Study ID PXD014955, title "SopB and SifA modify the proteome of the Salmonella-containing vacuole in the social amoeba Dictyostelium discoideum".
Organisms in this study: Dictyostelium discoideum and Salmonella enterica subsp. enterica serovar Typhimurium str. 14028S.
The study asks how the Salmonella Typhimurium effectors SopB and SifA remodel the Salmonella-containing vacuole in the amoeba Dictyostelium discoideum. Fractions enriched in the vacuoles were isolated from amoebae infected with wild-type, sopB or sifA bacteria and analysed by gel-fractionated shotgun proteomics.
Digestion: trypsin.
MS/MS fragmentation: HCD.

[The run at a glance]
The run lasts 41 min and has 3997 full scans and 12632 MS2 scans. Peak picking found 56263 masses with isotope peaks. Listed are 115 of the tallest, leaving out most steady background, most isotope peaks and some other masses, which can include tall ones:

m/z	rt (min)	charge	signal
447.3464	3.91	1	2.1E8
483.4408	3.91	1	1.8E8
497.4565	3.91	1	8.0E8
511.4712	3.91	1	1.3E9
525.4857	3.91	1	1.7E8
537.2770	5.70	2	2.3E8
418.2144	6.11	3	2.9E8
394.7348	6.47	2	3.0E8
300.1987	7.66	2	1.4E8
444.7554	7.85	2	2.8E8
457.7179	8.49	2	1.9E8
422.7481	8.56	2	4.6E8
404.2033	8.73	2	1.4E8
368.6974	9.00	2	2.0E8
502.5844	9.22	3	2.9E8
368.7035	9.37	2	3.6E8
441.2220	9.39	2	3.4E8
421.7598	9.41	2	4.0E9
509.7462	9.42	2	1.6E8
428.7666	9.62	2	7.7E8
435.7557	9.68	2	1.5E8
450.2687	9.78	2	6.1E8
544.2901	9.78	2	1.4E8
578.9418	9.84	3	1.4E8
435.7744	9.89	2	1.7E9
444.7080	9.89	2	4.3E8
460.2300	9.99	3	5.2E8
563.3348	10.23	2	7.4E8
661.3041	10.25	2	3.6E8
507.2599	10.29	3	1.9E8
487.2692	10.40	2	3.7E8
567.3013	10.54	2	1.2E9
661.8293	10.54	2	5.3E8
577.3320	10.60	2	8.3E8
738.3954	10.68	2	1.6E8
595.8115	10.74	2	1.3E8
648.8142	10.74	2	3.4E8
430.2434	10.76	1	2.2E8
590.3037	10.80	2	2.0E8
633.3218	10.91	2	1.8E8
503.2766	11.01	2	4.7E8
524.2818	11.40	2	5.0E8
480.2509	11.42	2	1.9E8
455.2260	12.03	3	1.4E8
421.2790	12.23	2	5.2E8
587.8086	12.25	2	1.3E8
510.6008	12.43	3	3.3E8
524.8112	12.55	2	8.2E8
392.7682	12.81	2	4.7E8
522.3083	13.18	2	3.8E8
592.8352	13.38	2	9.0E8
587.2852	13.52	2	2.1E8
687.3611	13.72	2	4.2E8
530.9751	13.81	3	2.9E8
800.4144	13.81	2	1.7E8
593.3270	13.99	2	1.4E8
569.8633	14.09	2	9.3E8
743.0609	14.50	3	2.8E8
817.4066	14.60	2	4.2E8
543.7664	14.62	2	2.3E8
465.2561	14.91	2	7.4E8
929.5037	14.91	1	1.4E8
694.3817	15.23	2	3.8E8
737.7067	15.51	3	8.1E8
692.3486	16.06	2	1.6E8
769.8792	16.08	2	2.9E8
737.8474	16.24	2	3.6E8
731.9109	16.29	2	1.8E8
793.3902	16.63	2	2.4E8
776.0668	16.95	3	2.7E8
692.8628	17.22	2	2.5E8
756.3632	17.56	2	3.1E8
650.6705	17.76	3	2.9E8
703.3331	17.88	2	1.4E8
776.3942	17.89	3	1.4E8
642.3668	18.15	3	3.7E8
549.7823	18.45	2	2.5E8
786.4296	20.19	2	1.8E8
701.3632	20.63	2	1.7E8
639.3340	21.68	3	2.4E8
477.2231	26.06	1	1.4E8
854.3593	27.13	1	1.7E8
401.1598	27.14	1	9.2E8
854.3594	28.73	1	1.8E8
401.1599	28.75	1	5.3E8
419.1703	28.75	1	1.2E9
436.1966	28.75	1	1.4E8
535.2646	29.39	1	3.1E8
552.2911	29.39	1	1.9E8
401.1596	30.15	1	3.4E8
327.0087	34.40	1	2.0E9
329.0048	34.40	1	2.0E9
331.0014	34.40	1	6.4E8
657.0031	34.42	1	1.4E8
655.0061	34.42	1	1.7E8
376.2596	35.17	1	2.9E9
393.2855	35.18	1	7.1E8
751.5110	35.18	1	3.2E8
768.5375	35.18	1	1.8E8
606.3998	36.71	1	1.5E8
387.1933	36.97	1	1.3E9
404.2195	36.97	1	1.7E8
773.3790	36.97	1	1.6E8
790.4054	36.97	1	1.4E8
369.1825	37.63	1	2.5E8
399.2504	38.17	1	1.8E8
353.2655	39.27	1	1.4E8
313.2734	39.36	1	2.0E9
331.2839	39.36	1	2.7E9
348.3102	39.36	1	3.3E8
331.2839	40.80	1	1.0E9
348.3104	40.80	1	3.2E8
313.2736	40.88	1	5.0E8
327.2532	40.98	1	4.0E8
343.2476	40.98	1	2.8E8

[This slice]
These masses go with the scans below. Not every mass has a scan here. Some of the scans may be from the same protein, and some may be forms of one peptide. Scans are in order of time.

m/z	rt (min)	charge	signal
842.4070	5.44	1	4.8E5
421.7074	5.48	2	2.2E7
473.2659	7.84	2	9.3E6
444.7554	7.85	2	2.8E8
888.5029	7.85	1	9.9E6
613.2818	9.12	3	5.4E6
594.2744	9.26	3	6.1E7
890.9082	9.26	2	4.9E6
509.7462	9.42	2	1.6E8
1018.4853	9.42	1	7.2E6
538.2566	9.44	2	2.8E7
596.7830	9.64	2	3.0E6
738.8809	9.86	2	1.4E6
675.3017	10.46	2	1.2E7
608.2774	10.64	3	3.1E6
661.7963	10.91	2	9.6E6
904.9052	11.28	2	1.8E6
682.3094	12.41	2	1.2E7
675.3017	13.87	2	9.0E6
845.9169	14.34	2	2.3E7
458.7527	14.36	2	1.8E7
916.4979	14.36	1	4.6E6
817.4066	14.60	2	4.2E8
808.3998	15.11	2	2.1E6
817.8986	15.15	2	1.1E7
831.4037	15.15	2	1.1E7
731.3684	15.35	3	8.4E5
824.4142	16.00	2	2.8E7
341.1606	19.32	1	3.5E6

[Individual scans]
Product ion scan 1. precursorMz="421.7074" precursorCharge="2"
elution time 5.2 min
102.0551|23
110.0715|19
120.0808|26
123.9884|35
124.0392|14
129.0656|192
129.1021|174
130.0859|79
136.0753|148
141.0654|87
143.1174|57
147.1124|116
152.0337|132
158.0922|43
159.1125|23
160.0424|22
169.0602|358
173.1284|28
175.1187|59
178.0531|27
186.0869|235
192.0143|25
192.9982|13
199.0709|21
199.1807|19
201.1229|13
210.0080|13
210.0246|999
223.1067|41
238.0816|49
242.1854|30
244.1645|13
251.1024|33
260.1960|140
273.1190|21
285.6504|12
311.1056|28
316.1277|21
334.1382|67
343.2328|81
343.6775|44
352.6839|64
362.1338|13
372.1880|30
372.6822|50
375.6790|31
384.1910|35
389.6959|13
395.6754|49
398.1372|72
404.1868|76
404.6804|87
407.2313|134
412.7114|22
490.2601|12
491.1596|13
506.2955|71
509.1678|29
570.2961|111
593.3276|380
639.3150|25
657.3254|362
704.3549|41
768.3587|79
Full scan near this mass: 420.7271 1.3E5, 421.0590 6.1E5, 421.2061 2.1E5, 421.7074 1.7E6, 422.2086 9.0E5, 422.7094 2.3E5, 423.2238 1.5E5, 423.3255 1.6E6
Peaks accounted for: 147.1124 [y1], 260.1960 [y2], 407.2313 [y3], 570.2961 [y4], 285.6504 [y4++], 657.3254 [y5], 186.0869 [b2], 273.1190 [b3], 129.1021 [y1-H2O], 130.0859 [y1-NH3], 242.1854 [y2-H2O], 343.2328 [y3-CH4SO], 506.2955 [y4-CH4SO], 593.3276 [y5-CH4SO], 639.3150 [y5-H2O], 768.3587 [y6-NH3], 384.1910 [y6-H2O++], 169.0602 [b2-NH3], 158.0922 [a2], 398.1372 [int SYM[Oxidation]], 136.0753 [imm(Y)]
Shortlist:
  GQSYM[Oxidation]LK: confident, 99%
Protein: Major vault protein alpha (mvpA, P34118)

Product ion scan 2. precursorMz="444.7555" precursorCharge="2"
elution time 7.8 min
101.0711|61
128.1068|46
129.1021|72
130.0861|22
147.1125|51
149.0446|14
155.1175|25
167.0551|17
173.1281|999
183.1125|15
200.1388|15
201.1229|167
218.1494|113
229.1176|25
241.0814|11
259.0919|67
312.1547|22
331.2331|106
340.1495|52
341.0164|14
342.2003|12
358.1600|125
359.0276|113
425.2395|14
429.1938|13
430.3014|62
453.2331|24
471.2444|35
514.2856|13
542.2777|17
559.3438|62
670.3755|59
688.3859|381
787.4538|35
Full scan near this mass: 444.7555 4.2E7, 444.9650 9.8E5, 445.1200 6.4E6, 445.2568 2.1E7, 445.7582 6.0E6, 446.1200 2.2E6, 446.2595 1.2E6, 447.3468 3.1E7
Peaks accounted for: 147.1125 [y1], 218.1494 [y2], 331.2331 [y3], 430.3014 [y4], 559.3438 [y5], 688.3859 [y6], 787.4538 [y7], 201.1229 [b2], 129.1021 [y1-H2O], 130.0861 [y1-NH3], 200.1388 [y2-H2O], 670.3755 [y6-H2O], 183.1125 [b2-H2O], 312.1547 [b3-H2O], 173.1281 [a2], 229.1176 [int VE], 241.0814 [int EE-H2O], 259.0919 [int EE], 340.1495 [int VEE-H2O], 342.2003 [int EVL], 358.1600 [int VEE], 471.2444 [int EEVL]
Shortlist:
  TVEEVLAK: confident, 99%
Protein: Major vault protein alpha (mvpA, P34118)

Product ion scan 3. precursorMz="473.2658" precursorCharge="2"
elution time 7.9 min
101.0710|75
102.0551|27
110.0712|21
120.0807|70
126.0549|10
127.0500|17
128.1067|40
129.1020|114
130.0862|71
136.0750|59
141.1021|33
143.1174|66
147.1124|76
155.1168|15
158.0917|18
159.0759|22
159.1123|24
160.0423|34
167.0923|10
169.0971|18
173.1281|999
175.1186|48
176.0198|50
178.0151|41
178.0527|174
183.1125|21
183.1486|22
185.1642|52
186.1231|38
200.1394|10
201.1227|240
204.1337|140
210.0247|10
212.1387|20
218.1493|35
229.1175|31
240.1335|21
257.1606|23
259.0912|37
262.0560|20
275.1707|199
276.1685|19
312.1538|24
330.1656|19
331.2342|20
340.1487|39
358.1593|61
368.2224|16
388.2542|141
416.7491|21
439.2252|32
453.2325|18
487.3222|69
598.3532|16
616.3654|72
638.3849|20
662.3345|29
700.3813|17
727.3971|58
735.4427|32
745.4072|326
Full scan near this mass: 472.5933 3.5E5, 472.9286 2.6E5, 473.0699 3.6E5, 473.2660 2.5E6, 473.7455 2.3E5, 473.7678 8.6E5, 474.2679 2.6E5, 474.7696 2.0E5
Peaks accounted for: -
Shortlist: unknown

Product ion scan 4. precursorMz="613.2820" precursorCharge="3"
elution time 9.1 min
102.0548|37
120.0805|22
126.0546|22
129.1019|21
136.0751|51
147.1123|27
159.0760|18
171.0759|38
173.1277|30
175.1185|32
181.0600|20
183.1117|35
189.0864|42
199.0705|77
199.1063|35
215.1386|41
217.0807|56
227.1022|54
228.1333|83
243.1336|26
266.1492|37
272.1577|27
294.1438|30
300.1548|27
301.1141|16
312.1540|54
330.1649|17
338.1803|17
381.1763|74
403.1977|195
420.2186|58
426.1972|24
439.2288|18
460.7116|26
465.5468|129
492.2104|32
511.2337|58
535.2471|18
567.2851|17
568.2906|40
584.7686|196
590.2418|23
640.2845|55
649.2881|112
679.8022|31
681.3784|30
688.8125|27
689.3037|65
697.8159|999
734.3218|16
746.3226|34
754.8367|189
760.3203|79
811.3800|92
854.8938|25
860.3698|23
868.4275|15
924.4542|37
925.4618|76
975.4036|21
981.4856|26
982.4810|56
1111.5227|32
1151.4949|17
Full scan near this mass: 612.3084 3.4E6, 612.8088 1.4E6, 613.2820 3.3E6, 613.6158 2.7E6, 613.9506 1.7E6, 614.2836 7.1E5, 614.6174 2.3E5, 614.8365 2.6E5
Peaks accounted for: 175.1185 [y1], 535.2471 [y4], 403.1977 [y6++], 460.7116 [y7++], 511.2337 [y8++], 584.7686 [y9++], 649.2881 [y10++], 697.8159 [y11++], 754.8367 [y12++], 811.3800 [y13++], 854.8938 [y14++], 217.0807 [b2], 330.1649 [b3], 1151.4949 [y9-NH3], 640.2845 [y10-H2O++], 688.8125 [y11-H2O++], 689.3037 [y11-NH3++], 746.3226 [y12-NH3++], 199.0705 [b2-H2O], 312.1540 [b3-H2O], 426.1972 [b4-H2O], 102.0548 [a1], 189.0864 [a2], 199.1063 [int PE-CO], 227.1022 [int PE], 228.1333 [int LN], 590.2418 [int PEFTD], 120.0805 [imm(F)]
Shortlist:
  ESLNPEFTDNRD[Carbamidomethyl]STR: possible, 40%
Protein: Major vault protein alpha (mvpA, P34118), if the peptide is right

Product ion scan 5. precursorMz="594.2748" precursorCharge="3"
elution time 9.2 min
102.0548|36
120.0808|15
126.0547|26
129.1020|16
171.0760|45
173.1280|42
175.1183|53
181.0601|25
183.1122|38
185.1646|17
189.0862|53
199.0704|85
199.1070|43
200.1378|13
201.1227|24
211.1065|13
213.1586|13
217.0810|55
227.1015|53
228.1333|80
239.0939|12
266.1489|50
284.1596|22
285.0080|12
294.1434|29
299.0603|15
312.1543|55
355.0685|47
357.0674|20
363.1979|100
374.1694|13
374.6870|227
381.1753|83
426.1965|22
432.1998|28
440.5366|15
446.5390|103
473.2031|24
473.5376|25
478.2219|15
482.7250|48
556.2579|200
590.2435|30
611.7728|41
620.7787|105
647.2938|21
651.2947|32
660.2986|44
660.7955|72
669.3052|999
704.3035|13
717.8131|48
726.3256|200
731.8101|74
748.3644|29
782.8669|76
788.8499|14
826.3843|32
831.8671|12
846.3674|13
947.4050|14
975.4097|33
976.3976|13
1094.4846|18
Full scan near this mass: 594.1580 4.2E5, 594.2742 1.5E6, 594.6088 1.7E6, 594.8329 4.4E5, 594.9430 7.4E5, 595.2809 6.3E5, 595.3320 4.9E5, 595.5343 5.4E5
Peaks accounted for: 175.1183 [y1], 363.1979 [y3], 478.2219 [y4], 748.3644 [y6], 374.6870 [y6++], 432.1998 [y7++], 482.7250 [y8++], 556.2579 [y9++], 620.7787 [y10++], 669.3052 [y11++], 726.3256 [y12++], 782.8669 [y13++], 826.3843 [y14++], 217.0810 [b2], 846.3674 [y7-NH3], 947.4050 [y8-NH3], 1094.4846 [y9-NH3], 611.7728 [y10-H2O++], 660.2986 [y11-H2O++], 660.7955 [y11-NH3++], 717.8131 [y12-NH3++], 199.0704 [b2-H2O], 312.1543 [b3-H2O], 426.1965 [b4-H2O], 102.0548 [a1], 189.0862 [a2], 173.1280 [int SL-CO], 183.1122 [int SL-H2O], 199.1070 [int PE-CO], 200.1378 [int LN-CO], 201.1227 [int SL], 227.1015 [int PE], 228.1333 [int LN], 374.1694 [int PEF], 590.2435 [int PEFTD], 120.0808 [imm(F)]
Shortlist:
  ESLNPEFTDNRDSTR: confident, 99%
Protein: Major vault protein alpha (mvpA, P34118)

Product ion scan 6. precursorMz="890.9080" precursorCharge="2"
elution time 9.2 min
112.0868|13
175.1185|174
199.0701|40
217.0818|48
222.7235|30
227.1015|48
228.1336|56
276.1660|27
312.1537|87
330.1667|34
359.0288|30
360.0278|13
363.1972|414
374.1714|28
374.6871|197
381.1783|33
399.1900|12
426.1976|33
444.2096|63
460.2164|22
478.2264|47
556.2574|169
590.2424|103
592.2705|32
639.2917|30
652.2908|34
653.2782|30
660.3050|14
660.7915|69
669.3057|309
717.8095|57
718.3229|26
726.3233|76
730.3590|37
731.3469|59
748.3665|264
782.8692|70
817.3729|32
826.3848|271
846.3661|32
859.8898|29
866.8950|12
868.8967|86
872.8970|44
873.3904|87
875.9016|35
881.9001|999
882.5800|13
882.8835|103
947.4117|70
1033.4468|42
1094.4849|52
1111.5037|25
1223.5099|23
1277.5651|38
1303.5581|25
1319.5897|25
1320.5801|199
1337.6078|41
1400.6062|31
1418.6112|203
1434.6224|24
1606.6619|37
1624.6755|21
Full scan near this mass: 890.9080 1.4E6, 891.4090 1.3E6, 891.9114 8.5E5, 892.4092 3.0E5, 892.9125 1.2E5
The same neutral mass as scan 5, in a different charge state and at about the same time. Shared peaks include that scan's y3, y4, y6, y9++, y11++, y12++, y13++ and y14++.
Peaks accounted for: 175.1185 [y1], 276.1660 [y2], 363.1972 [y3], 478.2264 [y4], 748.3665 [y6], 1111.5037 [y9], 556.2574 [y9++], 1337.6078 [y11], 669.3057 [y11++], 726.3233 [y12++], 782.8692 [y13++], 826.3848 [y14++], 217.0818 [b2], 330.1667 [b3], 444.2096 [b4], 817.3729 [b7], 1033.4468 [b9], 652.2908 [b11++], 1418.6112 [b12], 460.2164 [y4-H2O], 730.3590 [y6-H2O], 731.3469 [y6-NH3], 846.3661 [y7-NH3], 947.4117 [y8-NH3], 1094.4849 [y9-NH3], 1223.5099 [y10-NH3], 1319.5897 [y11-H2O], 1320.5801 [y11-NH3], 660.3050 [y11-H2O++], 660.7915 [y11-NH3++], 1434.6224 [y12-NH3], 717.8095 [y12-NH3++], 199.0701 [b2-H2O], 312.1537 [b3-H2O], 426.1976 [b4-H2O], 653.2782 [b6-NH3], 1400.6062 [b12-H2O], 881.9001 [p-H2O++], 227.1015 [int PE], 228.1336 [int LN], 374.1714 [int PEF], 590.2424 [int PEFTD], 112.0868 [imm(R-NH3)]
Shortlist:
  ESLNPEFTDNRDSTR: confident, 99%
Protein: Major vault protein alpha (mvpA, P34118)

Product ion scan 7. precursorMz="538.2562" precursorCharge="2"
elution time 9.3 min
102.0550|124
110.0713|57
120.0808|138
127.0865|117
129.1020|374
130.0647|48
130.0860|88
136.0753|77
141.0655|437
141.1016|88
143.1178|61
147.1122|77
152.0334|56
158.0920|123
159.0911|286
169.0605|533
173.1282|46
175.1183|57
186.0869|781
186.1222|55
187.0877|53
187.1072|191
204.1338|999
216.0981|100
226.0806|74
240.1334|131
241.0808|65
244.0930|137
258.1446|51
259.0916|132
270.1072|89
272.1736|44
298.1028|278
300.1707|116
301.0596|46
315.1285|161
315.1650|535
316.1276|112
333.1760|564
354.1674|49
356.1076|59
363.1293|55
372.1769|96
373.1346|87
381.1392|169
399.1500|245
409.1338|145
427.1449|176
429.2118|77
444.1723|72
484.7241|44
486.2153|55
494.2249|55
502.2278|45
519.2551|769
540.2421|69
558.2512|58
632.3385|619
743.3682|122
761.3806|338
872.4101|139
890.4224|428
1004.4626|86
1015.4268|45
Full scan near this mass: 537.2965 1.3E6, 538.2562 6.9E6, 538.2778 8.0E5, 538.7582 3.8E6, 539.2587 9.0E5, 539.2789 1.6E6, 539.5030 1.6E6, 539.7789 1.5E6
Peaks accounted for: 147.1122 [y1], 333.1760 [y2], 519.2551 [y3], 632.3385 [y4], 761.3806 [y5], 890.4224 [y6], 1004.4626 [y7], 186.0869 [b2], 315.1285 [b3], 444.1723 [b4], 129.1020 [y1-H2O], 130.0860 [y1-NH3], 315.1650 [y2-H2O], 502.2278 [y3-NH3], 743.3682 [y5-H2O], 872.4101 [y6-H2O], 494.2249 [y7-NH3++], 169.0605 [b2-NH3], 298.1028 [b3-NH3], 427.1449 [b4-NH3], 158.0920 [a2], 216.0981 [int NE-CO], 226.0806 [int NE-H2O], 241.0808 [int EE-H2O], 244.0930 [int NE], 259.0916 [int EE], 272.1736 [int LW-CO], 300.1707 [int LW], 354.1674 [int EEL-H2O], 372.1769 [int EEL], 373.1346 [int NEE], 429.2118 [int ELW], 486.2153 [int NEEL], 558.2512 [int EELW], 102.0550 [imm(E)], 159.0911 [imm(W)]
Shortlist:
  ANEELWE[Carbamidomethyl]K: possible, 60%
  ANEELWEK[Carbamidomethyl]: unlikely, 15%
Localization is not certain.
Protein: Major vault protein alpha (mvpA, P34118), if the peptide is right

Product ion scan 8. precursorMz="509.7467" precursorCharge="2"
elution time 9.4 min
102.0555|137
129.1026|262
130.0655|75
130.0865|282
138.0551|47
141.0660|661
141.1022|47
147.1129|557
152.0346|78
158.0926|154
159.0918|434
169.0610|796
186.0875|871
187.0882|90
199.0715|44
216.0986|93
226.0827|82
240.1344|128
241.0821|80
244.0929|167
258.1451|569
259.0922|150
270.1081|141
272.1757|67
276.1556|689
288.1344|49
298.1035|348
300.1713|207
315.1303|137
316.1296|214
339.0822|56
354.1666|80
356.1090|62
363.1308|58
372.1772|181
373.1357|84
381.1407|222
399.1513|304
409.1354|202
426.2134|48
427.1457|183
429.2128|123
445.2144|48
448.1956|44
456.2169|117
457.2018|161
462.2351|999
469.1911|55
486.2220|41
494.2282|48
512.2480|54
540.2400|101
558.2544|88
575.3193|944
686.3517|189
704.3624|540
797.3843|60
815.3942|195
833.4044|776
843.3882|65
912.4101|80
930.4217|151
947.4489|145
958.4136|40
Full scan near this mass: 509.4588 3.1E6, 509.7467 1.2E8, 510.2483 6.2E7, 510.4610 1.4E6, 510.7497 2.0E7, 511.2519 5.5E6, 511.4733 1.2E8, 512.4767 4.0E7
Peaks accounted for: 147.1129 [y1], 276.1556 [y2], 462.2351 [y3], 575.3193 [y4], 704.3624 [y5], 833.4044 [y6], 947.4489 [y7], 186.0875 [b2], 315.1303 [b3], 129.1026 [y1-H2O], 130.0865 [y1-NH3], 258.1451 [y2-H2O], 686.3517 [y5-H2O], 815.3942 [y6-H2O], 930.4217 [y7-NH3], 169.0610 [b2-NH3], 298.1035 [b3-NH3], 427.1457 [b4-NH3], 158.0926 [a2], 216.0986 [int NE-CO], 226.0827 [int NE-H2O], 241.0821 [int EE-H2O], 244.0929 [int NE], 259.0922 [int EE], 272.1757 [int LW-CO], 288.1344 [int WE-CO], 300.1713 [int LW], 316.1296 [int WE], 354.1666 [int EEL-H2O], 372.1772 [int EEL], 373.1357 [int NEE], 429.2128 [int ELW], 486.2220 [int NEEL], 558.2544 [int EELW], 102.0555 [imm(E)], 159.0918 [imm(W)]
Shortlist:
  ANEELWEK: confident, 99%
Protein: Major vault protein alpha (mvpA, P34118)

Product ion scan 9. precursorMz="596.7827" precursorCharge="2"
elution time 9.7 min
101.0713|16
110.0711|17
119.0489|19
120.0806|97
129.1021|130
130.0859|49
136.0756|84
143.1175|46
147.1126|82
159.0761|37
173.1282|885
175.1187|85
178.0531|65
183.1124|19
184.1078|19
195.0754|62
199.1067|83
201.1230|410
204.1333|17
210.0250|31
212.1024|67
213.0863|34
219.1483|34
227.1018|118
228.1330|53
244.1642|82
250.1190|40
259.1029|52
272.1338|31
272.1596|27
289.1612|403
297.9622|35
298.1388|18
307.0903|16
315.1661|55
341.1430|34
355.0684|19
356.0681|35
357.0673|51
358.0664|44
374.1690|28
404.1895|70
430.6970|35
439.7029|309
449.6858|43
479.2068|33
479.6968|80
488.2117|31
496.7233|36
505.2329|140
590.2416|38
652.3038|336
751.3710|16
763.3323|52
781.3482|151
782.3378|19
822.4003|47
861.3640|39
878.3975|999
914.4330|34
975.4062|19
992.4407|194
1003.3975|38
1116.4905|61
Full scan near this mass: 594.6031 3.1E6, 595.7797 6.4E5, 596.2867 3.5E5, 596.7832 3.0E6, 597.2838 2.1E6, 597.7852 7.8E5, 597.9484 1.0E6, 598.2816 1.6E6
Peaks accounted for: 175.1187 [y1], 289.1612 [y2], 404.1895 [y3], 505.2329 [y4], 652.3038 [y5], 781.3482 [y6], 878.3975 [y7], 439.7029 [y7++], 992.4407 [y8], 496.7233 [y8++], 201.1230 [b2], 315.1661 [b3], 272.1338 [y2-NH3], 488.2117 [y4-NH3], 763.3323 [y6-H2O], 861.3640 [y7-NH3], 430.6970 [y7-H2O++], 975.4062 [y8-NH3], 183.1124 [b2-H2O], 298.1388 [b3-NH3], 173.1282 [a2], 184.1078 [int NP-CO], 199.1067 [int PE-CO], 212.1024 [int NP], 227.1018 [int PE], 228.1330 [int LN], 341.1430 [int NPE], 374.1690 [int PEF], 590.2416 [int PEFTD], 120.0806 [imm(F)]
Shortlist:
  SLNPEFTDNR: confident, 99%
Protein: Major vault protein alpha (mvpA, P34118)

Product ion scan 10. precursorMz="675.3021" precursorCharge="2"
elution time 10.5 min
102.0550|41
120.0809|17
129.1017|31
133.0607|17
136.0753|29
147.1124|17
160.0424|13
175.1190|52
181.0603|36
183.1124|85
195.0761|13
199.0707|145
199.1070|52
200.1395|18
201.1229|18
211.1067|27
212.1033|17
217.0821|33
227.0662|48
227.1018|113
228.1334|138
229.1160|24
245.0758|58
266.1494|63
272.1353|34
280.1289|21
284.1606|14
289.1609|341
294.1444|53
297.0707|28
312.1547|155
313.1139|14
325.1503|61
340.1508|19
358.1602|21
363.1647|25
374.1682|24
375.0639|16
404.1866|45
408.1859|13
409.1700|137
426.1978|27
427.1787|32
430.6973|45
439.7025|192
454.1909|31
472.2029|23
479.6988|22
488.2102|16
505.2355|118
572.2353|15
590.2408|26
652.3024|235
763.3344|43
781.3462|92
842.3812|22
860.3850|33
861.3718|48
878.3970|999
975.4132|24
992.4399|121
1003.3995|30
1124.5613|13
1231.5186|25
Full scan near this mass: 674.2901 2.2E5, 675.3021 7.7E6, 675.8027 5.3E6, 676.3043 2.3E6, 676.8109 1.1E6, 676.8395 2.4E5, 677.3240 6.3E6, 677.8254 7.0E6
Against scan 9, the neutral mass is about 157.04 Da heavier. Recurring here: that scan's y2, y3, y4, y5, y6, y7, y7++ and y8. Shifted by that mass: that scan's b2 to 358.1602 (b3 here), b3 to 472.2029 (b4 here).
Peaks accounted for: 175.1190 [y1], 289.1609 [y2], 404.1866 [y3], 505.2355 [y4], 652.3024 [y5], 781.3462 [y6], 878.3970 [y7], 439.7025 [y7++], 992.4399 [y8], 245.0758 [b2], 358.1602 [b3], 472.2029 [b4], 272.1353 [y2-NH3], 488.2102 [y4-NH3], 763.3344 [y6-H2O], 860.3850 [y7-H2O], 861.3718 [y7-NH3], 430.6973 [y7-H2O++], 975.4132 [y8-NH3], 227.0662 [b2-H2O], 340.1508 [b3-H2O], 454.1909 [b4-H2O], 217.0821 [a2], 183.1124 [int SL-H2O], 199.1070 [int PE-CO], 200.1395 [int LN-CO], 201.1229 [int SL], 212.1033 [int NP], 227.1018 [int PE], 228.1334 [int LN], 374.1682 [int PEF], 590.2408 [int PEFTD], 102.0550 [imm(E)], 120.0809 [imm(F)]
Shortlist:
  [Formyl]-ESLNPEFTDNR: likely, 65%
  ES[Formyl]LNPEFTDNR: unlikely, 25%
Localization is not certain.
Protein: Major vault protein alpha (mvpA, P34118)

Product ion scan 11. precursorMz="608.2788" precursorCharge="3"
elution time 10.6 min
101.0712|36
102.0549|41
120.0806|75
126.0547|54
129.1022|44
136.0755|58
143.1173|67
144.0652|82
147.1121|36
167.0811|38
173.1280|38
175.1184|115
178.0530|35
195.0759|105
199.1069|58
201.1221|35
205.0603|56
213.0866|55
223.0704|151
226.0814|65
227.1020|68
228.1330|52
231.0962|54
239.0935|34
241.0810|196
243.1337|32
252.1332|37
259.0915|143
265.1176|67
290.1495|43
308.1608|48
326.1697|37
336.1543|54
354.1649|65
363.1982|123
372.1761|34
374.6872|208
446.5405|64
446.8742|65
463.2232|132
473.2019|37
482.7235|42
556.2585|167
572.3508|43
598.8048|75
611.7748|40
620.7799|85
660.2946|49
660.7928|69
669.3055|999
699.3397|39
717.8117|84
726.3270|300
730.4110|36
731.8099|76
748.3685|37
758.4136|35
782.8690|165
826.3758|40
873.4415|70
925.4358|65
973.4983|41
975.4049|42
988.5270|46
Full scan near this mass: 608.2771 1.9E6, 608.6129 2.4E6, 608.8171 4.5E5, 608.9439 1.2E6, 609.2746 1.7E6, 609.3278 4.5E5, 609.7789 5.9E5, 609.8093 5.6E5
Compared with scan 5, this peptide measures about 42.01 Da heavier. The peaks in common include scan 5's y6, y6++, y8++, y9++, y10++, y11++, y12++ and y13++. Shifted by that mass: that scan's b2 to 259.0915.
Peaks accounted for: 175.1184 [y1], 363.1982 [y3], 748.3685 [y6], 374.6872 [y6++], 482.7235 [y8++], 556.2585 [y9++], 620.7799 [y10++], 669.3055 [y11++], 726.3270 [y12++], 782.8690 [y13++], 259.0915 [b2], 372.1761 [b3], 611.7748 [y10-H2O++], 660.2946 [y11-H2O++], 660.7928 [y11-NH3++], 717.8117 [y12-NH3++], 241.0810 [b2-H2O], 354.1649 [b3-H2O], 144.0652 [a1], 231.0962 [a2], 173.1280 [int SL-CO], 199.1069 [int PE-CO], 201.1221 [int SL], 227.1020 [int PE], 228.1330 [int LN], 102.0549 [imm(E)], 120.0806 [imm(F)]
Shortlist:
  [Acetyl]-ESLNPEFTDNRDSTR: probable, 90%
Protein: Major vault protein alpha (mvpA, P34118)

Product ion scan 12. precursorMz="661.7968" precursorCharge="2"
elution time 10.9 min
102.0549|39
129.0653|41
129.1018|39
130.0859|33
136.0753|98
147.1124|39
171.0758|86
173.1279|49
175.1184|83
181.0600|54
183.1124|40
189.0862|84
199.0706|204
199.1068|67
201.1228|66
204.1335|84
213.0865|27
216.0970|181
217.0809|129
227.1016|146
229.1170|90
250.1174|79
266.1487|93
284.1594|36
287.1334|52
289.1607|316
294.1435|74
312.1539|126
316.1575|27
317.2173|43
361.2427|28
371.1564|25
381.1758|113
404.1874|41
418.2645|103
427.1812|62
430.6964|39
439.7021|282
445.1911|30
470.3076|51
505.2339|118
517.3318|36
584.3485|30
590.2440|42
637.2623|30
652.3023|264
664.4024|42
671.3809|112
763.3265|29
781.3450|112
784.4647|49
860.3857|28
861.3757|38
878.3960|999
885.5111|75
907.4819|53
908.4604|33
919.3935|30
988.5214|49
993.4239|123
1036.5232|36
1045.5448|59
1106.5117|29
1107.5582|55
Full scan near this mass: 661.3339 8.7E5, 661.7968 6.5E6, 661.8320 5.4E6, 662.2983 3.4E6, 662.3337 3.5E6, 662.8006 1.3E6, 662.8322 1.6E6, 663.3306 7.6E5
Against scan 9, the neutral mass is about 130.03 Da heavier. The peaks in common include that scan's y1, y2, y3, y4, y5, y6, y7 and y7++. Shifted by that mass: scan 9's b3 to 445.1911 (b4 here).
Peaks accounted for: 175.1184 [y1], 289.1607 [y2], 404.1874 [y3], 505.2339 [y4], 652.3023 [y5], 781.3450 [y6], 878.3960 [y7], 439.7021 [y7++], 993.4239 [y8], 1106.5117 [y9], 217.0809 [b2], 445.1911 [b4], 919.3935 [b8], 763.3265 [y6-H2O], 860.3857 [y7-H2O], 861.3757 [y7-NH3], 430.6964 [y7-H2O++], 199.0706 [b2-H2O], 312.1539 [b3-H2O], 427.1812 [b4-H2O], 102.0549 [a1], 189.0862 [a2], 173.1279 [int SL-CO], 183.1124 [int SL-H2O], 199.1068 [int PE-CO], 201.1228 [int SL], 213.0865 [int N[Deamidated]P], 227.1016 [int PE], 229.1170 [int LN[Deamidated]], 590.2440 [int PEFTD]
Shortlist:
  ESLN[Deamidated]PEFTDNR: confident, 99%
Protein: Major vault protein alpha (mvpA, P34118)

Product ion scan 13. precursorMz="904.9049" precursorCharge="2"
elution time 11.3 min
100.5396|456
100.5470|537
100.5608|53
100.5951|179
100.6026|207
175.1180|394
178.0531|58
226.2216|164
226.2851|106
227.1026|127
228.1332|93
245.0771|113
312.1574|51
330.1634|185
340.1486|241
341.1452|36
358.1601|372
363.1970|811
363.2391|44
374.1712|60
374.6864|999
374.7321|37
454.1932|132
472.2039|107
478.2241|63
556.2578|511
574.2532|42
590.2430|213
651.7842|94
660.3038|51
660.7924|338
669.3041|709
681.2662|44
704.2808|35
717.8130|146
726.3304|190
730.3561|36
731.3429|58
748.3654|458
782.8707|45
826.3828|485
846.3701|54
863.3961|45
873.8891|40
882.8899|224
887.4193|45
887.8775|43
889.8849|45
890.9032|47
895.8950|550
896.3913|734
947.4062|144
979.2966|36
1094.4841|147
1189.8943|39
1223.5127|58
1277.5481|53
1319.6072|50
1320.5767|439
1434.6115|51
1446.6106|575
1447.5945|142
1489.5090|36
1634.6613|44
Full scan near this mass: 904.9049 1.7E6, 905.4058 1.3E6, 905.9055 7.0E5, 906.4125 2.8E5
Relative to scan 5, the neutral mass is about 27.99 Da heavier. Recurring here: scan 5's y3, y4, y6, y9++, y11++, y12++, y13++ and y14++. Moved by the same mass: scan 5's b2 to 245.0771.
Peaks accounted for: 175.1180 [y1], 363.1970 [y3], 478.2241 [y4], 748.3654 [y6], 863.3961 [y7], 556.2578 [y9++], 669.3041 [y11++], 726.3304 [y12++], 782.8707 [y13++], 826.3828 [y14++], 245.0771 [b2], 358.1601 [b3], 472.2039 [b4], 1446.6106 [b12], 730.3561 [y6-H2O], 731.3429 [y6-NH3], 846.3701 [y7-NH3], 947.4062 [y8-NH3], 1094.4841 [y9-NH3], 1223.5127 [y10-NH3], 1319.6072 [y11-H2O], 1320.5767 [y11-NH3], 660.3038 [y11-H2O++], 660.7924 [y11-NH3++], 1434.6115 [y12-NH3], 717.8130 [y12-NH3++], 340.1486 [b3-H2O], 454.1932 [b4-H2O], 681.2662 [b6-NH3], 330.1634 [a3], 895.8950 [p-H2O++], 896.3913 [p-NH3++], 227.1026 [int PE], 228.1332 [int LN], 341.1452 [int NPE], 374.1712 [int PEF], 590.2430 [int PEFTD]
Shortlist:
  [Formyl]-ESLNPEFTDNRDSTR: likely, 70%
  ES[Formyl]LNPEFTDNRDSTR: unlikely, 10%
Localization is not certain.
Protein: Major vault protein alpha (mvpA, P34118), if the peptide is right

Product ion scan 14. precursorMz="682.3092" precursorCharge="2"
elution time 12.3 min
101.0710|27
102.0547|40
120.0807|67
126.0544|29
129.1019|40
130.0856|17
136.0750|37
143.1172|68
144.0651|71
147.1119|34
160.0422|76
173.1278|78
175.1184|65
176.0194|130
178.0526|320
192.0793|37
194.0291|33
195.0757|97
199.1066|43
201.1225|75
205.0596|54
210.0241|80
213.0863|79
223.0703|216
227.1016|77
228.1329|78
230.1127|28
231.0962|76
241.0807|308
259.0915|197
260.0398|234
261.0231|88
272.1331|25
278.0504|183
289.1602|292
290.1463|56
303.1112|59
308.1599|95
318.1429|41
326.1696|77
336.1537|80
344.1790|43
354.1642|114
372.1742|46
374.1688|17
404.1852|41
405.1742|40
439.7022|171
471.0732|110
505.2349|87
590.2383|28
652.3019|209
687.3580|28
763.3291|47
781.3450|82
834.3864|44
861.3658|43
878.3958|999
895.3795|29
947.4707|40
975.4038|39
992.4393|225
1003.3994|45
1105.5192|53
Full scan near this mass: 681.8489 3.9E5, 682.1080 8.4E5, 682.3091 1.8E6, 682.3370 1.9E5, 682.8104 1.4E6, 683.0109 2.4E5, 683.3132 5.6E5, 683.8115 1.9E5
Relative to scan 11, this peptide measures about 459.21 Da lighter. The peaks in common include that scan's b2, b3 and y1. Shifted by that mass, divided by the ion's charge: scan 11's y6 to 289.1602 (y2 here), y11++ to 439.7022 (y7++ here).
Peaks accounted for: 175.1184 [y1], 289.1602 [y2], 404.1852 [y3], 505.2349 [y4], 652.3019 [y5], 781.3450 [y6], 878.3958 [y7], 439.7022 [y7++], 992.4393 [y8], 1105.5192 [y9], 259.0915 [b2], 372.1742 [b3], 272.1331 [y2-NH3], 318.1429 [y5-NH3++], 763.3291 [y6-H2O], 861.3658 [y7-NH3], 975.4038 [y8-NH3], 241.0807 [b2-H2O], 354.1642 [b3-H2O], 144.0651 [a1], 231.0962 [a2], 344.1790 [a3], 173.1278 [int SL-CO], 199.1066 [int PE-CO], 201.1225 [int SL], 227.1016 [int PE], 228.1329 [int LN], 374.1688 [int PEF], 102.0547 [imm(E)], 120.0807 [imm(F)]
Shortlist:
  [Acetyl]-ESLNPEFTDNR: probable, 85%
Protein: Major vault protein alpha (mvpA, P34118)

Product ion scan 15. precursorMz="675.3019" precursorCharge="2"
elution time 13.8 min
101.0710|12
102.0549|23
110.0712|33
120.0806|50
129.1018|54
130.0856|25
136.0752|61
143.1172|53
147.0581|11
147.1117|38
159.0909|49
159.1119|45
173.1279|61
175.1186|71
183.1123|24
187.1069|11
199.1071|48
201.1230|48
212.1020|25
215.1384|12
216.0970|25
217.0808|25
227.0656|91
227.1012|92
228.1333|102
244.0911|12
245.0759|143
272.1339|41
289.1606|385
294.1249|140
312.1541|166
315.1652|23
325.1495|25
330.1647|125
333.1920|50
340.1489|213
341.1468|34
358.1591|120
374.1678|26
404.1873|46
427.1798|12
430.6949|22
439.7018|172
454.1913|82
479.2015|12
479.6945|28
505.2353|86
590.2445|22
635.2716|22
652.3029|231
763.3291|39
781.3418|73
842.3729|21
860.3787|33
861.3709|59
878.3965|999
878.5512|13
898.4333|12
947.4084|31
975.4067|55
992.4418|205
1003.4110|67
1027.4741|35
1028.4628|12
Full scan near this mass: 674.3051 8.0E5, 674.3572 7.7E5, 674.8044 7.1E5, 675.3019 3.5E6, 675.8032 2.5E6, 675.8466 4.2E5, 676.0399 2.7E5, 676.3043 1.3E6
Peaks accounted for: 175.1186 [y1], 289.1606 [y2], 404.1873 [y3], 505.2353 [y4], 652.3029 [y5], 781.3418 [y6], 878.3965 [y7], 439.7018 [y7++], 992.4418 [y8], 245.0759 [b2], 358.1591 [b3], 272.1339 [y2-NH3], 635.2716 [y5-NH3], 763.3291 [y6-H2O], 860.3787 [y7-H2O], 861.3709 [y7-NH3], 430.6949 [y7-H2O++], 975.4067 [y8-NH3], 227.0656 [b2-H2O], 340.1489 [b3-H2O], 454.1913 [b4-H2O], 217.0808 [a2], 330.1647 [a3], 173.1279 [int SL-CO], 183.1123 [int SL-H2O], 199.1071 [int PE-CO], 201.1230 [int SL], 212.1020 [int NP], 227.1012 [int PE], 228.1333 [int LN], 315.1652 [int SLN], 341.1468 [int NPE], 374.1678 [int PEF], 590.2445 [int PEFTD], 102.0549 [imm(E)], 120.0806 [imm(F)]
Shortlist:
  [Formyl]-ESLNPEFTDNR: possible, 45%
  ES[Formyl]LNPEFTDNR: possible, 45%
Localization is not certain.
Protein: Major vault protein alpha (mvpA, P34118)

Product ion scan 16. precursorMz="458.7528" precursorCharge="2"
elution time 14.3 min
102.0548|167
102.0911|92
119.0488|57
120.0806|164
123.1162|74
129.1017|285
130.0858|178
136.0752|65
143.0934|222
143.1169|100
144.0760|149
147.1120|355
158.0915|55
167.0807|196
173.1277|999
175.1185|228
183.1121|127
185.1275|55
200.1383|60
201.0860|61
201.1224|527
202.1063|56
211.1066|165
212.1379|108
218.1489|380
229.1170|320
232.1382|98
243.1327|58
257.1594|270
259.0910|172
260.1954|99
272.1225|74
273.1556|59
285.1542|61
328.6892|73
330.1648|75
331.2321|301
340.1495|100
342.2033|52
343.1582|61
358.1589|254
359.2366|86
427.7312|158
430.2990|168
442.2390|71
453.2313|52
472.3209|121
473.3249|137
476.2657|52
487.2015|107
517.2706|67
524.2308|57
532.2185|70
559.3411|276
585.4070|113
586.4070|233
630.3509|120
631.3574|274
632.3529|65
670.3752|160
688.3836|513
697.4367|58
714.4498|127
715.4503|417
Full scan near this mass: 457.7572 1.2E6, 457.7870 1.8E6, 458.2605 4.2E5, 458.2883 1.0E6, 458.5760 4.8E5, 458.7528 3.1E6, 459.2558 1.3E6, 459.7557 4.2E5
Relative to scan 2, the neutral mass is about 27.99 Da heavier. The peaks in common include scan 2's y1, y2, y3, y4, y5 and y6. Shifted by that mass: scan 2's b2 to 229.1170.
Peaks accounted for: 147.1120 [y1], 218.1489 [y2], 331.2321 [y3], 430.2990 [y4], 559.3411 [y5], 688.3836 [y6], 229.1170 [b2], 358.1589 [b3], 487.2015 [b4], 129.1017 [y1-H2O], 130.0858 [y1-NH3], 200.1383 [y2-H2O], 670.3752 [y6-H2O], 211.1066 [b2-H2O], 340.1495 [b3-H2O], 102.0548 [a1], 201.1224 [a2], 330.1648 [a3], 342.2033 [int EVL]
Shortlist:
  [Formyl]-TVEEVLAK: probable, 85%
Protein: Major vault protein alpha (mvpA, P34118)

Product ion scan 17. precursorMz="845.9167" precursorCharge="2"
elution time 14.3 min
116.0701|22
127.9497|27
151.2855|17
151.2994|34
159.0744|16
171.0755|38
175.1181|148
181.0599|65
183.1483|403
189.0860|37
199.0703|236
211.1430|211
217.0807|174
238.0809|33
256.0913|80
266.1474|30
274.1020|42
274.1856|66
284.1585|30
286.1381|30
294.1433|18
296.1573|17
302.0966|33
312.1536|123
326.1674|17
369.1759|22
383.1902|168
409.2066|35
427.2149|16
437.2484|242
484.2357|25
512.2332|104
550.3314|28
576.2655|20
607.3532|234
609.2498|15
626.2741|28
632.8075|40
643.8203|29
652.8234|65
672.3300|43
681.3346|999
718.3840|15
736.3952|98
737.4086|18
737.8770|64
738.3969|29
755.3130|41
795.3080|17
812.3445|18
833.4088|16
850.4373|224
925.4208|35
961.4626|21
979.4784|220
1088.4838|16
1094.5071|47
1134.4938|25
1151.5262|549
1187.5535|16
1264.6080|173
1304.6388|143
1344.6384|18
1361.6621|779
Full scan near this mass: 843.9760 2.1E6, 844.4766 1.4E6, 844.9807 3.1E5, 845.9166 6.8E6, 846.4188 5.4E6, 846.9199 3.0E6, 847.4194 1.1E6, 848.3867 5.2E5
Peaks accounted for: 175.1181 [y1], 274.1856 [y2], 437.2484 [y3], 550.3314 [y4], 607.3532 [y5], 736.3952 [y6], 850.4373 [y7], 979.4784 [y8], 1151.5262 [y9], 576.2655 [y9++], 1264.6080 [y10], 632.8075 [y10++], 1361.6621 [y11], 681.3346 [y11++], 737.8770 [y12++], 217.0807 [b2], 427.2149 [b4], 718.3840 [y6-H2O], 833.4088 [y7-NH3], 961.4626 [y8-H2O], 1134.4938 [y9-NH3], 1344.6384 [y11-NH3], 672.3300 [y11-H2O++], 199.0703 [b2-H2O], 312.1536 [b3-H2O], 409.2066 [b4-H2O], 189.0860 [a2], 183.1483 [int IP-CO], 211.1430 [int IP], 274.1020 [int D[Carbamidomethyl]E-CO], 286.1381 [int LD[Carbamidomethyl]], 302.0966 [int D[Carbamidomethyl]E], 383.1902 [int PLD[Carbamidomethyl]], 512.2332 [int PLD[Carbamidomethyl]E], 626.2741 [int PLD[Carbamidomethyl]EN], 755.3130 [int PLD[Carbamidomethyl]ENE]
Shortlist:
  ESIPLD[Carbamidomethyl]ENEGIYVR: probable, 90%
Protein: Major vault protein alpha (mvpA, P34118)

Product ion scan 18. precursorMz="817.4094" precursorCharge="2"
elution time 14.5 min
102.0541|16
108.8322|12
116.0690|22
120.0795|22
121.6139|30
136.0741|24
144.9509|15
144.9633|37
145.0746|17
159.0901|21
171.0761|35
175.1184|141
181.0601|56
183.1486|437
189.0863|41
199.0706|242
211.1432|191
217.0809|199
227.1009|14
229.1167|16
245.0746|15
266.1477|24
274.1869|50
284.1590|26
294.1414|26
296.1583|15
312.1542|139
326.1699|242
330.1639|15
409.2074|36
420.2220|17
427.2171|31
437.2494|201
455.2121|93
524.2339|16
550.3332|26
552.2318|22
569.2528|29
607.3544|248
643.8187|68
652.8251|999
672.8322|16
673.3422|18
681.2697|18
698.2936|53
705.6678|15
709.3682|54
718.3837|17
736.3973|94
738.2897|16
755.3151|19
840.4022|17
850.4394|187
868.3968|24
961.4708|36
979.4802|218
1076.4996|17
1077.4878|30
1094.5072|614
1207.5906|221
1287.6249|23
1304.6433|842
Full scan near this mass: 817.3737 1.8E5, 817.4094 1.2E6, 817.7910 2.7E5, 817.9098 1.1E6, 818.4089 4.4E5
Against scan 17, this peptide measures about 57.01 Da lighter. Shared peaks include scan 17's y1, y2, y3, y4, y5, y6, y7 and y8. Moved by the same mass, divided by the ion's charge: scan 17's y9 to 1094.5072, y10 to 1207.5906, y11 to 1304.6433, y11++ to 652.8251, y12++ to 709.3682.
Peaks accounted for: 175.1184 [y1], 274.1869 [y2], 437.2494 [y3], 550.3332 [y4], 607.3544 [y5], 736.3973 [y6], 850.4394 [y7], 979.4802 [y8], 1094.5072 [y9], 1207.5906 [y10], 1304.6433 [y11], 652.8251 [y11++], 709.3682 [y12++], 217.0809 [b2], 330.1639 [b3], 427.2171 [b4], 420.2220 [y3-NH3], 718.3837 [y6-H2O], 961.4708 [y8-H2O], 1076.4996 [y9-H2O], 1077.4878 [y9-NH3], 1287.6249 [y11-NH3], 643.8187 [y11-H2O++], 199.0706 [b2-H2O], 312.1542 [b3-H2O], 409.2074 [b4-H2O], 102.0541 [a1], 189.0863 [a2], 183.1486 [int IP-CO], 211.1432 [int IP], 229.1167 [int LD], 245.0746 [int DE], 326.1699 [int PLD], 455.2121 [int PLDE], 569.2528 [int PLDEN], 698.2936 [int PLDENE], 136.0741 [imm(Y)]
Shortlist:
  ESIPLDENEGIYVR: confident, 99%
Protein: Major vault protein alpha (mvpA, P34118)

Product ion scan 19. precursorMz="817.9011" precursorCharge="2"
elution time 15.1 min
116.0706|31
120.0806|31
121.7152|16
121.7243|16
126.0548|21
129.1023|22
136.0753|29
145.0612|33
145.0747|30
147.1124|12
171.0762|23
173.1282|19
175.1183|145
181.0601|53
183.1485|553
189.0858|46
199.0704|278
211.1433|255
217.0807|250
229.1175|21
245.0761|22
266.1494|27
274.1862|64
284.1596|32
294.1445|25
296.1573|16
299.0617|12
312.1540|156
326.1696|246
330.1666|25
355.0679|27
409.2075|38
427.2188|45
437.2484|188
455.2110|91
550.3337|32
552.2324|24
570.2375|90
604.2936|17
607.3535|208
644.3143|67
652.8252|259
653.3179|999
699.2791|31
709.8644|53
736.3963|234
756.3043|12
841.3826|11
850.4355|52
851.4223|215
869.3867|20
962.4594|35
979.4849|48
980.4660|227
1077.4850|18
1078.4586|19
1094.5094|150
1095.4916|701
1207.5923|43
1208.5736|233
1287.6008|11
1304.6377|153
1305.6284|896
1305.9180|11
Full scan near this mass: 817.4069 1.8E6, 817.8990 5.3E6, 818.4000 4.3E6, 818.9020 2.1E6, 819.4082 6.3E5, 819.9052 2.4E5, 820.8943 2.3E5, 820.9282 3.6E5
Against scan 18, the neutral mass is about 0.98 Da heavier. Recurring here: scan 18's b3, b4, y1, y2, y3, y4, y5 and y6. Shifted by that mass: scan 18's y7 to 851.4223, y8 to 980.4660, y9 to 1095.4916, y10 to 1208.5736, y11 to 1305.6284.
Peaks accounted for: 175.1183 [y1], 274.1862 [y2], 437.2484 [y3], 550.3337 [y4], 607.3535 [y5], 736.3963 [y6], 851.4223 [y7], 980.4660 [y8], 1095.4916 [y9], 1208.5736 [y10], 1305.6284 [y11], 653.3179 [y11++], 709.8644 [y12++], 217.0807 [b2], 330.1666 [b3], 427.2188 [b4], 962.4594 [y8-H2O], 1077.4850 [y9-H2O], 1078.4586 [y9-NH3], 644.3143 [y11-H2O++], 199.0704 [b2-H2O], 312.1540 [b3-H2O], 409.2075 [b4-H2O], 189.0858 [a2], 183.1485 [int IP-CO], 211.1433 [int IP], 229.1175 [int LD], 245.0761 [int DE], 326.1696 [int PLD], 455.2110 [int PLDE], 570.2375 [int PLDEN[Deamidated]], 699.2791 [int PLDEN[Deamidated]E], 136.0753 [imm(Y)]
Shortlist:
  ESIPLDEN[Deamidated]EGIYVR: confident, 98%
Protein: Major vault protein alpha (mvpA, P34118)

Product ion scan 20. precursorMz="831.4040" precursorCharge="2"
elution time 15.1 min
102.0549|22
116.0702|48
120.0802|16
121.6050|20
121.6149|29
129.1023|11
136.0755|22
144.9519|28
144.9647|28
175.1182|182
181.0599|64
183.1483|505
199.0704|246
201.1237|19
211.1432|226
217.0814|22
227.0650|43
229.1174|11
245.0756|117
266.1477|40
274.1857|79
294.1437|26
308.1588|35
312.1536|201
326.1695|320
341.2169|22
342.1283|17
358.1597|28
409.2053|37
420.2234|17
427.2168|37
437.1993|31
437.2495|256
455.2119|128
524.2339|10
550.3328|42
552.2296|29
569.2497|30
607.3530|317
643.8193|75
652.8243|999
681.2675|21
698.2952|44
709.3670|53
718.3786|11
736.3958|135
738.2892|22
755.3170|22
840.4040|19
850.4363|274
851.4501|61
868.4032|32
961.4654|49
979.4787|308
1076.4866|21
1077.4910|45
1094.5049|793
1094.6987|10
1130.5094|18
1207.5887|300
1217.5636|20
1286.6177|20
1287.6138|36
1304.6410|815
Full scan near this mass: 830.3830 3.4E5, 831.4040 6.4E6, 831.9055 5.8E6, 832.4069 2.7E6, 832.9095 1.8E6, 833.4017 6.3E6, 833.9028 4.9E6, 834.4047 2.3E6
Compared with scan 18, this peptide measures about 27.99 Da heavier. Recurring here: that scan's y6, y7, y8, y9, y10, y11, y11++ and y12++. Shifted by that mass: scan 18's b2 to 245.0756, b3 to 358.1597, b4 to 455.2119.
Peaks accounted for: 175.1182 [y1], 274.1857 [y2], 437.2495 [y3], 550.3328 [y4], 607.3530 [y5], 736.3958 [y6], 850.4363 [y7], 979.4787 [y8], 1094.5049 [y9], 1207.5887 [y10], 1304.6410 [y11], 652.8243 [y11++], 709.3670 [y12++], 245.0756 [b2], 358.1597 [b3], 455.2119 [b4], 420.2234 [y3-NH3], 718.3786 [y6-H2O], 961.4654 [y8-H2O], 1076.4866 [y9-H2O], 1287.6138 [y11-NH3], 643.8193 [y11-H2O++], 227.0650 [b2-H2O], 437.1993 [b4-H2O], 217.0814 [a2], 427.2168 [a4], 183.1483 [int IP-CO], 201.1237 [int SI], 211.1432 [int IP], 229.1174 [int LD], 326.1695 [int PLD], 569.2497 [int PLDEN], 698.2952 [int PLDENE], 102.0549 [imm(E)], 136.0755 [imm(Y)]
Shortlist:
  [Formyl]-ESIPLDENEGIYVR: possible, 60%
  ES[Formyl]IPLDENEGIYVR: unlikely, 30%
Localization is not certain.
Protein: Major vault protein alpha (mvpA, P34118)

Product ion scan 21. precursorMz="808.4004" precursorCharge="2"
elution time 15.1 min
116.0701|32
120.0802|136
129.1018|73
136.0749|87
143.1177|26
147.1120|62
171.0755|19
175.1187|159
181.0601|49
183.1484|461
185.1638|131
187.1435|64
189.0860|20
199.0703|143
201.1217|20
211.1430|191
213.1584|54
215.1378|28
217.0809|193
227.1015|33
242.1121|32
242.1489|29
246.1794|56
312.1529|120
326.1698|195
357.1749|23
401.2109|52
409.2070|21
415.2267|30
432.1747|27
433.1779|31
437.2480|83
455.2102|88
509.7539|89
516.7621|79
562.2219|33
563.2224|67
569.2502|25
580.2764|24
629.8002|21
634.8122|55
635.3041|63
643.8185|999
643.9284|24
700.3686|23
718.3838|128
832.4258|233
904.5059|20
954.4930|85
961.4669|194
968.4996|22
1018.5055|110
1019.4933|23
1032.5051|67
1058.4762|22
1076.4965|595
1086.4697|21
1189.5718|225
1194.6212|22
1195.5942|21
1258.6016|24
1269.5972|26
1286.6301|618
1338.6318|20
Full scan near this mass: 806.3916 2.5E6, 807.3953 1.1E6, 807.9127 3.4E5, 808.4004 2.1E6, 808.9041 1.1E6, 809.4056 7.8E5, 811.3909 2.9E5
Relative to scan 18, this peptide measures about 18.02 Da lighter. The peaks in common include scan 18's b2, y1 and y3. Moved by the same mass: that scan's y6 to 718.3838, y7 to 832.4258, y8 to 961.4669, y9 to 1076.4965, y10 to 1189.5718.
Peaks accounted for: 175.1187 [y1], 437.2480 [y3], 718.3838 [y6], 832.4258 [y7], 961.4669 [y8], 1076.4965 [y9], 1189.5718 [y10], 1286.6301 [y11], 643.8185 [y11++], 217.0809 [b2], 1058.4762 [y9-H2O], 1269.5972 [y11-NH3], 634.8122 [y11-H2O++], 635.3041 [y11-NH3++], 199.0703 [b2-H2O], 312.1529 [b3-H2O], 409.2070 [b4-H2O], 189.0860 [a2], 183.1484 [int IP-CO], 201.1217 [int SI], 211.1430 [int IP], 326.1698 [int PLD], 455.2102 [int PLDE], 569.2502 [int PLDEN], 136.0749 [imm(Y)]
Shortlist:
  ESIPLDENE[Dehydrated]GIYVR: probable, 85%
Protein: Major vault protein alpha (mvpA, P34118)

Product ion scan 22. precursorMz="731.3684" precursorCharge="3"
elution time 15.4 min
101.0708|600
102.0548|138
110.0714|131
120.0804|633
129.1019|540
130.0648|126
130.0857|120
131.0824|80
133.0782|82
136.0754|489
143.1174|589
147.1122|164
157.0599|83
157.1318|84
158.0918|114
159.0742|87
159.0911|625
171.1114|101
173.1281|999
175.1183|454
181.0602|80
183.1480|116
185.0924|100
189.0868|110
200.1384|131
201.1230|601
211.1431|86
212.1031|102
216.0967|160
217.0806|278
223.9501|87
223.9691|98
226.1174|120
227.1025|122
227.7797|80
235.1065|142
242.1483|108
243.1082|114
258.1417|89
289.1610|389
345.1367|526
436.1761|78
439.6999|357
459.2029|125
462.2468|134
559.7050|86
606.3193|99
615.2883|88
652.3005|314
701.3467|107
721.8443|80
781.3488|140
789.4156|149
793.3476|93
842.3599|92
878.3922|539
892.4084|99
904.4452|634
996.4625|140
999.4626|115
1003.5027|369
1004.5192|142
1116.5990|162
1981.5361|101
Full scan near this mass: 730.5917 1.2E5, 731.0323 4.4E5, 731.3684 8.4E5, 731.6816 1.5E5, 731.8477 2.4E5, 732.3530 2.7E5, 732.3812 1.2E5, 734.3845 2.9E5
Peaks accounted for: 175.1183 [y1], 289.1610 [y2], 652.3005 [y5], 781.3488 [y6], 878.3922 [y7], 439.6999 [y7++], 201.1230 [b2], 459.2029 [b4], 158.0918 [y1-NH3], 173.1281 [a2], 102.0548 [imm(E)], 120.0804 [imm(F)]
Shortlist:
  TVEEVLAKESLNPEFTDNR picked at isotope +1: probable, 90%
Protein: Major vault protein alpha (mvpA, P34118)

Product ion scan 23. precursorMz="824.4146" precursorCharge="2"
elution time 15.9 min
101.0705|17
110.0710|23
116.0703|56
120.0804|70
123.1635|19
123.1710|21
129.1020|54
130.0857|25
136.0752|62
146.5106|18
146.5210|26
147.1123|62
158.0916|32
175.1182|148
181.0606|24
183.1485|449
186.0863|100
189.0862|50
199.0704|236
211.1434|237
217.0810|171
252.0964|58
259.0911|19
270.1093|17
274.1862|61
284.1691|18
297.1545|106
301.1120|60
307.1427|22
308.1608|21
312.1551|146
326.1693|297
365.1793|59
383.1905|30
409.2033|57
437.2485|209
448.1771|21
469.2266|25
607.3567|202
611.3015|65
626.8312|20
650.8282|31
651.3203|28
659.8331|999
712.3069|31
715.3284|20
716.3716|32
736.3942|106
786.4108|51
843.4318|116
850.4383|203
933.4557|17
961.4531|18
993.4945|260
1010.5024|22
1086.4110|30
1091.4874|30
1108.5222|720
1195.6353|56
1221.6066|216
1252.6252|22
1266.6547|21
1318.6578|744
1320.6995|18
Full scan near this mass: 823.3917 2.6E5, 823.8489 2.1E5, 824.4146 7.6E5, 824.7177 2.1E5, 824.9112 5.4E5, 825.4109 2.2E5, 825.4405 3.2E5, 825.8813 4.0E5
Against scan 18, this peptide measures about 14.01 Da heavier. The peaks in common include scan 18's b2, y1, y2, y3, y5, y6 and y7. Moved by the same mass, divided by the ion's charge: scan 18's y8 to 993.4945, y9 to 1108.5222, y10 to 1221.6066, y11 to 1318.6578, y11++ to 659.8331.
Peaks accounted for: 175.1182 [y1], 274.1862 [y2], 437.2485 [y3], 607.3567 [y5], 736.3942 [y6], 850.4383 [y7], 993.4945 [y8], 1108.5222 [y9], 1221.6066 [y10], 611.3015 [y10++], 1318.6578 [y11], 659.8331 [y11++], 716.3716 [y12++], 217.0810 [b2], 158.0916 [y1-NH3], 1091.4874 [y9-NH3], 650.8282 [y11-H2O++], 651.3203 [y11-NH3++], 199.0704 [b2-H2O], 312.1551 [b3-H2O], 409.2033 [b4-H2O], 189.0862 [a2], 183.1485 [int IP-CO], 211.1434 [int IP], 259.0911 [int DE[Methyl]], 301.1120 [int NEG], 326.1693 [int PLD], 469.2266 [int PLDE[Methyl]], 712.3069 [int PLDE[Methyl]NE], 136.0752 [imm(Y)]
Shortlist:
  ESIPLDE[Methyl]NEGIYVR: probable, 90%
Protein: Major vault protein alpha (mvpA, P34118)

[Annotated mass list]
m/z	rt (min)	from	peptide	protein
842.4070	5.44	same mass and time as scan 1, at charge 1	GQSYM[Oxidation]LK	mvpA
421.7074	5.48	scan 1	GQSYM[Oxidation]LK	mvpA
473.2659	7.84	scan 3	unknown	-
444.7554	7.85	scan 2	TVEEVLAK	mvpA
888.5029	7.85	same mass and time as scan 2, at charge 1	TVEEVLAK	mvpA
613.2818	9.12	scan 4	ESLNPEFTDNRD[Carbamidomethyl]STR (only a guess)	mvpA, if the peptide is right
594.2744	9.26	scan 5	ESLNPEFTDNRDSTR	mvpA
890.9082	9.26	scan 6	ESLNPEFTDNRDSTR	mvpA
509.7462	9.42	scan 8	ANEELWEK	mvpA
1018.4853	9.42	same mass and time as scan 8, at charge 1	ANEELWEK	mvpA
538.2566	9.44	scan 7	ANEELWE[Carbamidomethyl]K (uncertain)	mvpA, if the peptide is right
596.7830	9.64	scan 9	SLNPEFTDNR	mvpA
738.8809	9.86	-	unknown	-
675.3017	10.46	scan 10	[Formyl]-ESLNPEFTDNR (site uncertain)	mvpA
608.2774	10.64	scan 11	[Acetyl]-ESLNPEFTDNRDSTR	mvpA
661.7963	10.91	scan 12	ESLN[Deamidated]PEFTDNR	mvpA
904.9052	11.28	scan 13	[Formyl]-ESLNPEFTDNRDSTR (uncertain)	mvpA, if the peptide is right
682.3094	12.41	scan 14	[Acetyl]-ESLNPEFTDNR	mvpA
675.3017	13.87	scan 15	[Formyl]-ESLNPEFTDNR (site uncertain)	mvpA
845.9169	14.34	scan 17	ESIPLD[Carbamidomethyl]ENEGIYVR	mvpA
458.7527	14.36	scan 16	[Formyl]-TVEEVLAK	mvpA
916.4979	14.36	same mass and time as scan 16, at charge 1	[Formyl]-TVEEVLAK	mvpA
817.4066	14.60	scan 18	ESIPLDENEGIYVR	mvpA
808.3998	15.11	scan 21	ESIPLDENE[Dehydrated]GIYVR	mvpA
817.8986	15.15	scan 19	ESIPLDEN[Deamidated]EGIYVR	mvpA
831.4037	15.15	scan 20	[Formyl]-ESIPLDENEGIYVR (site uncertain)	mvpA
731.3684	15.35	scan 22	TVEEVLAKESLNPEFTDNR picked at isotope +1	mvpA
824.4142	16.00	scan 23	ESIPLDE[Methyl]NEGIYVR	mvpA
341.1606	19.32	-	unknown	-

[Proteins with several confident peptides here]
- Scans 1, 2, 5, 6, 8, 9, 10, 11, 12, 14, 15, 16, 17, 18, 19, 20, 21, 22 and 23: 8 peptides of Major vault protein alpha (mvpA, P34118). These scans cover residues 375-388, 400-414 and 419-441 of its 843 residues. Scans 4, 7 and 13 may belong here too.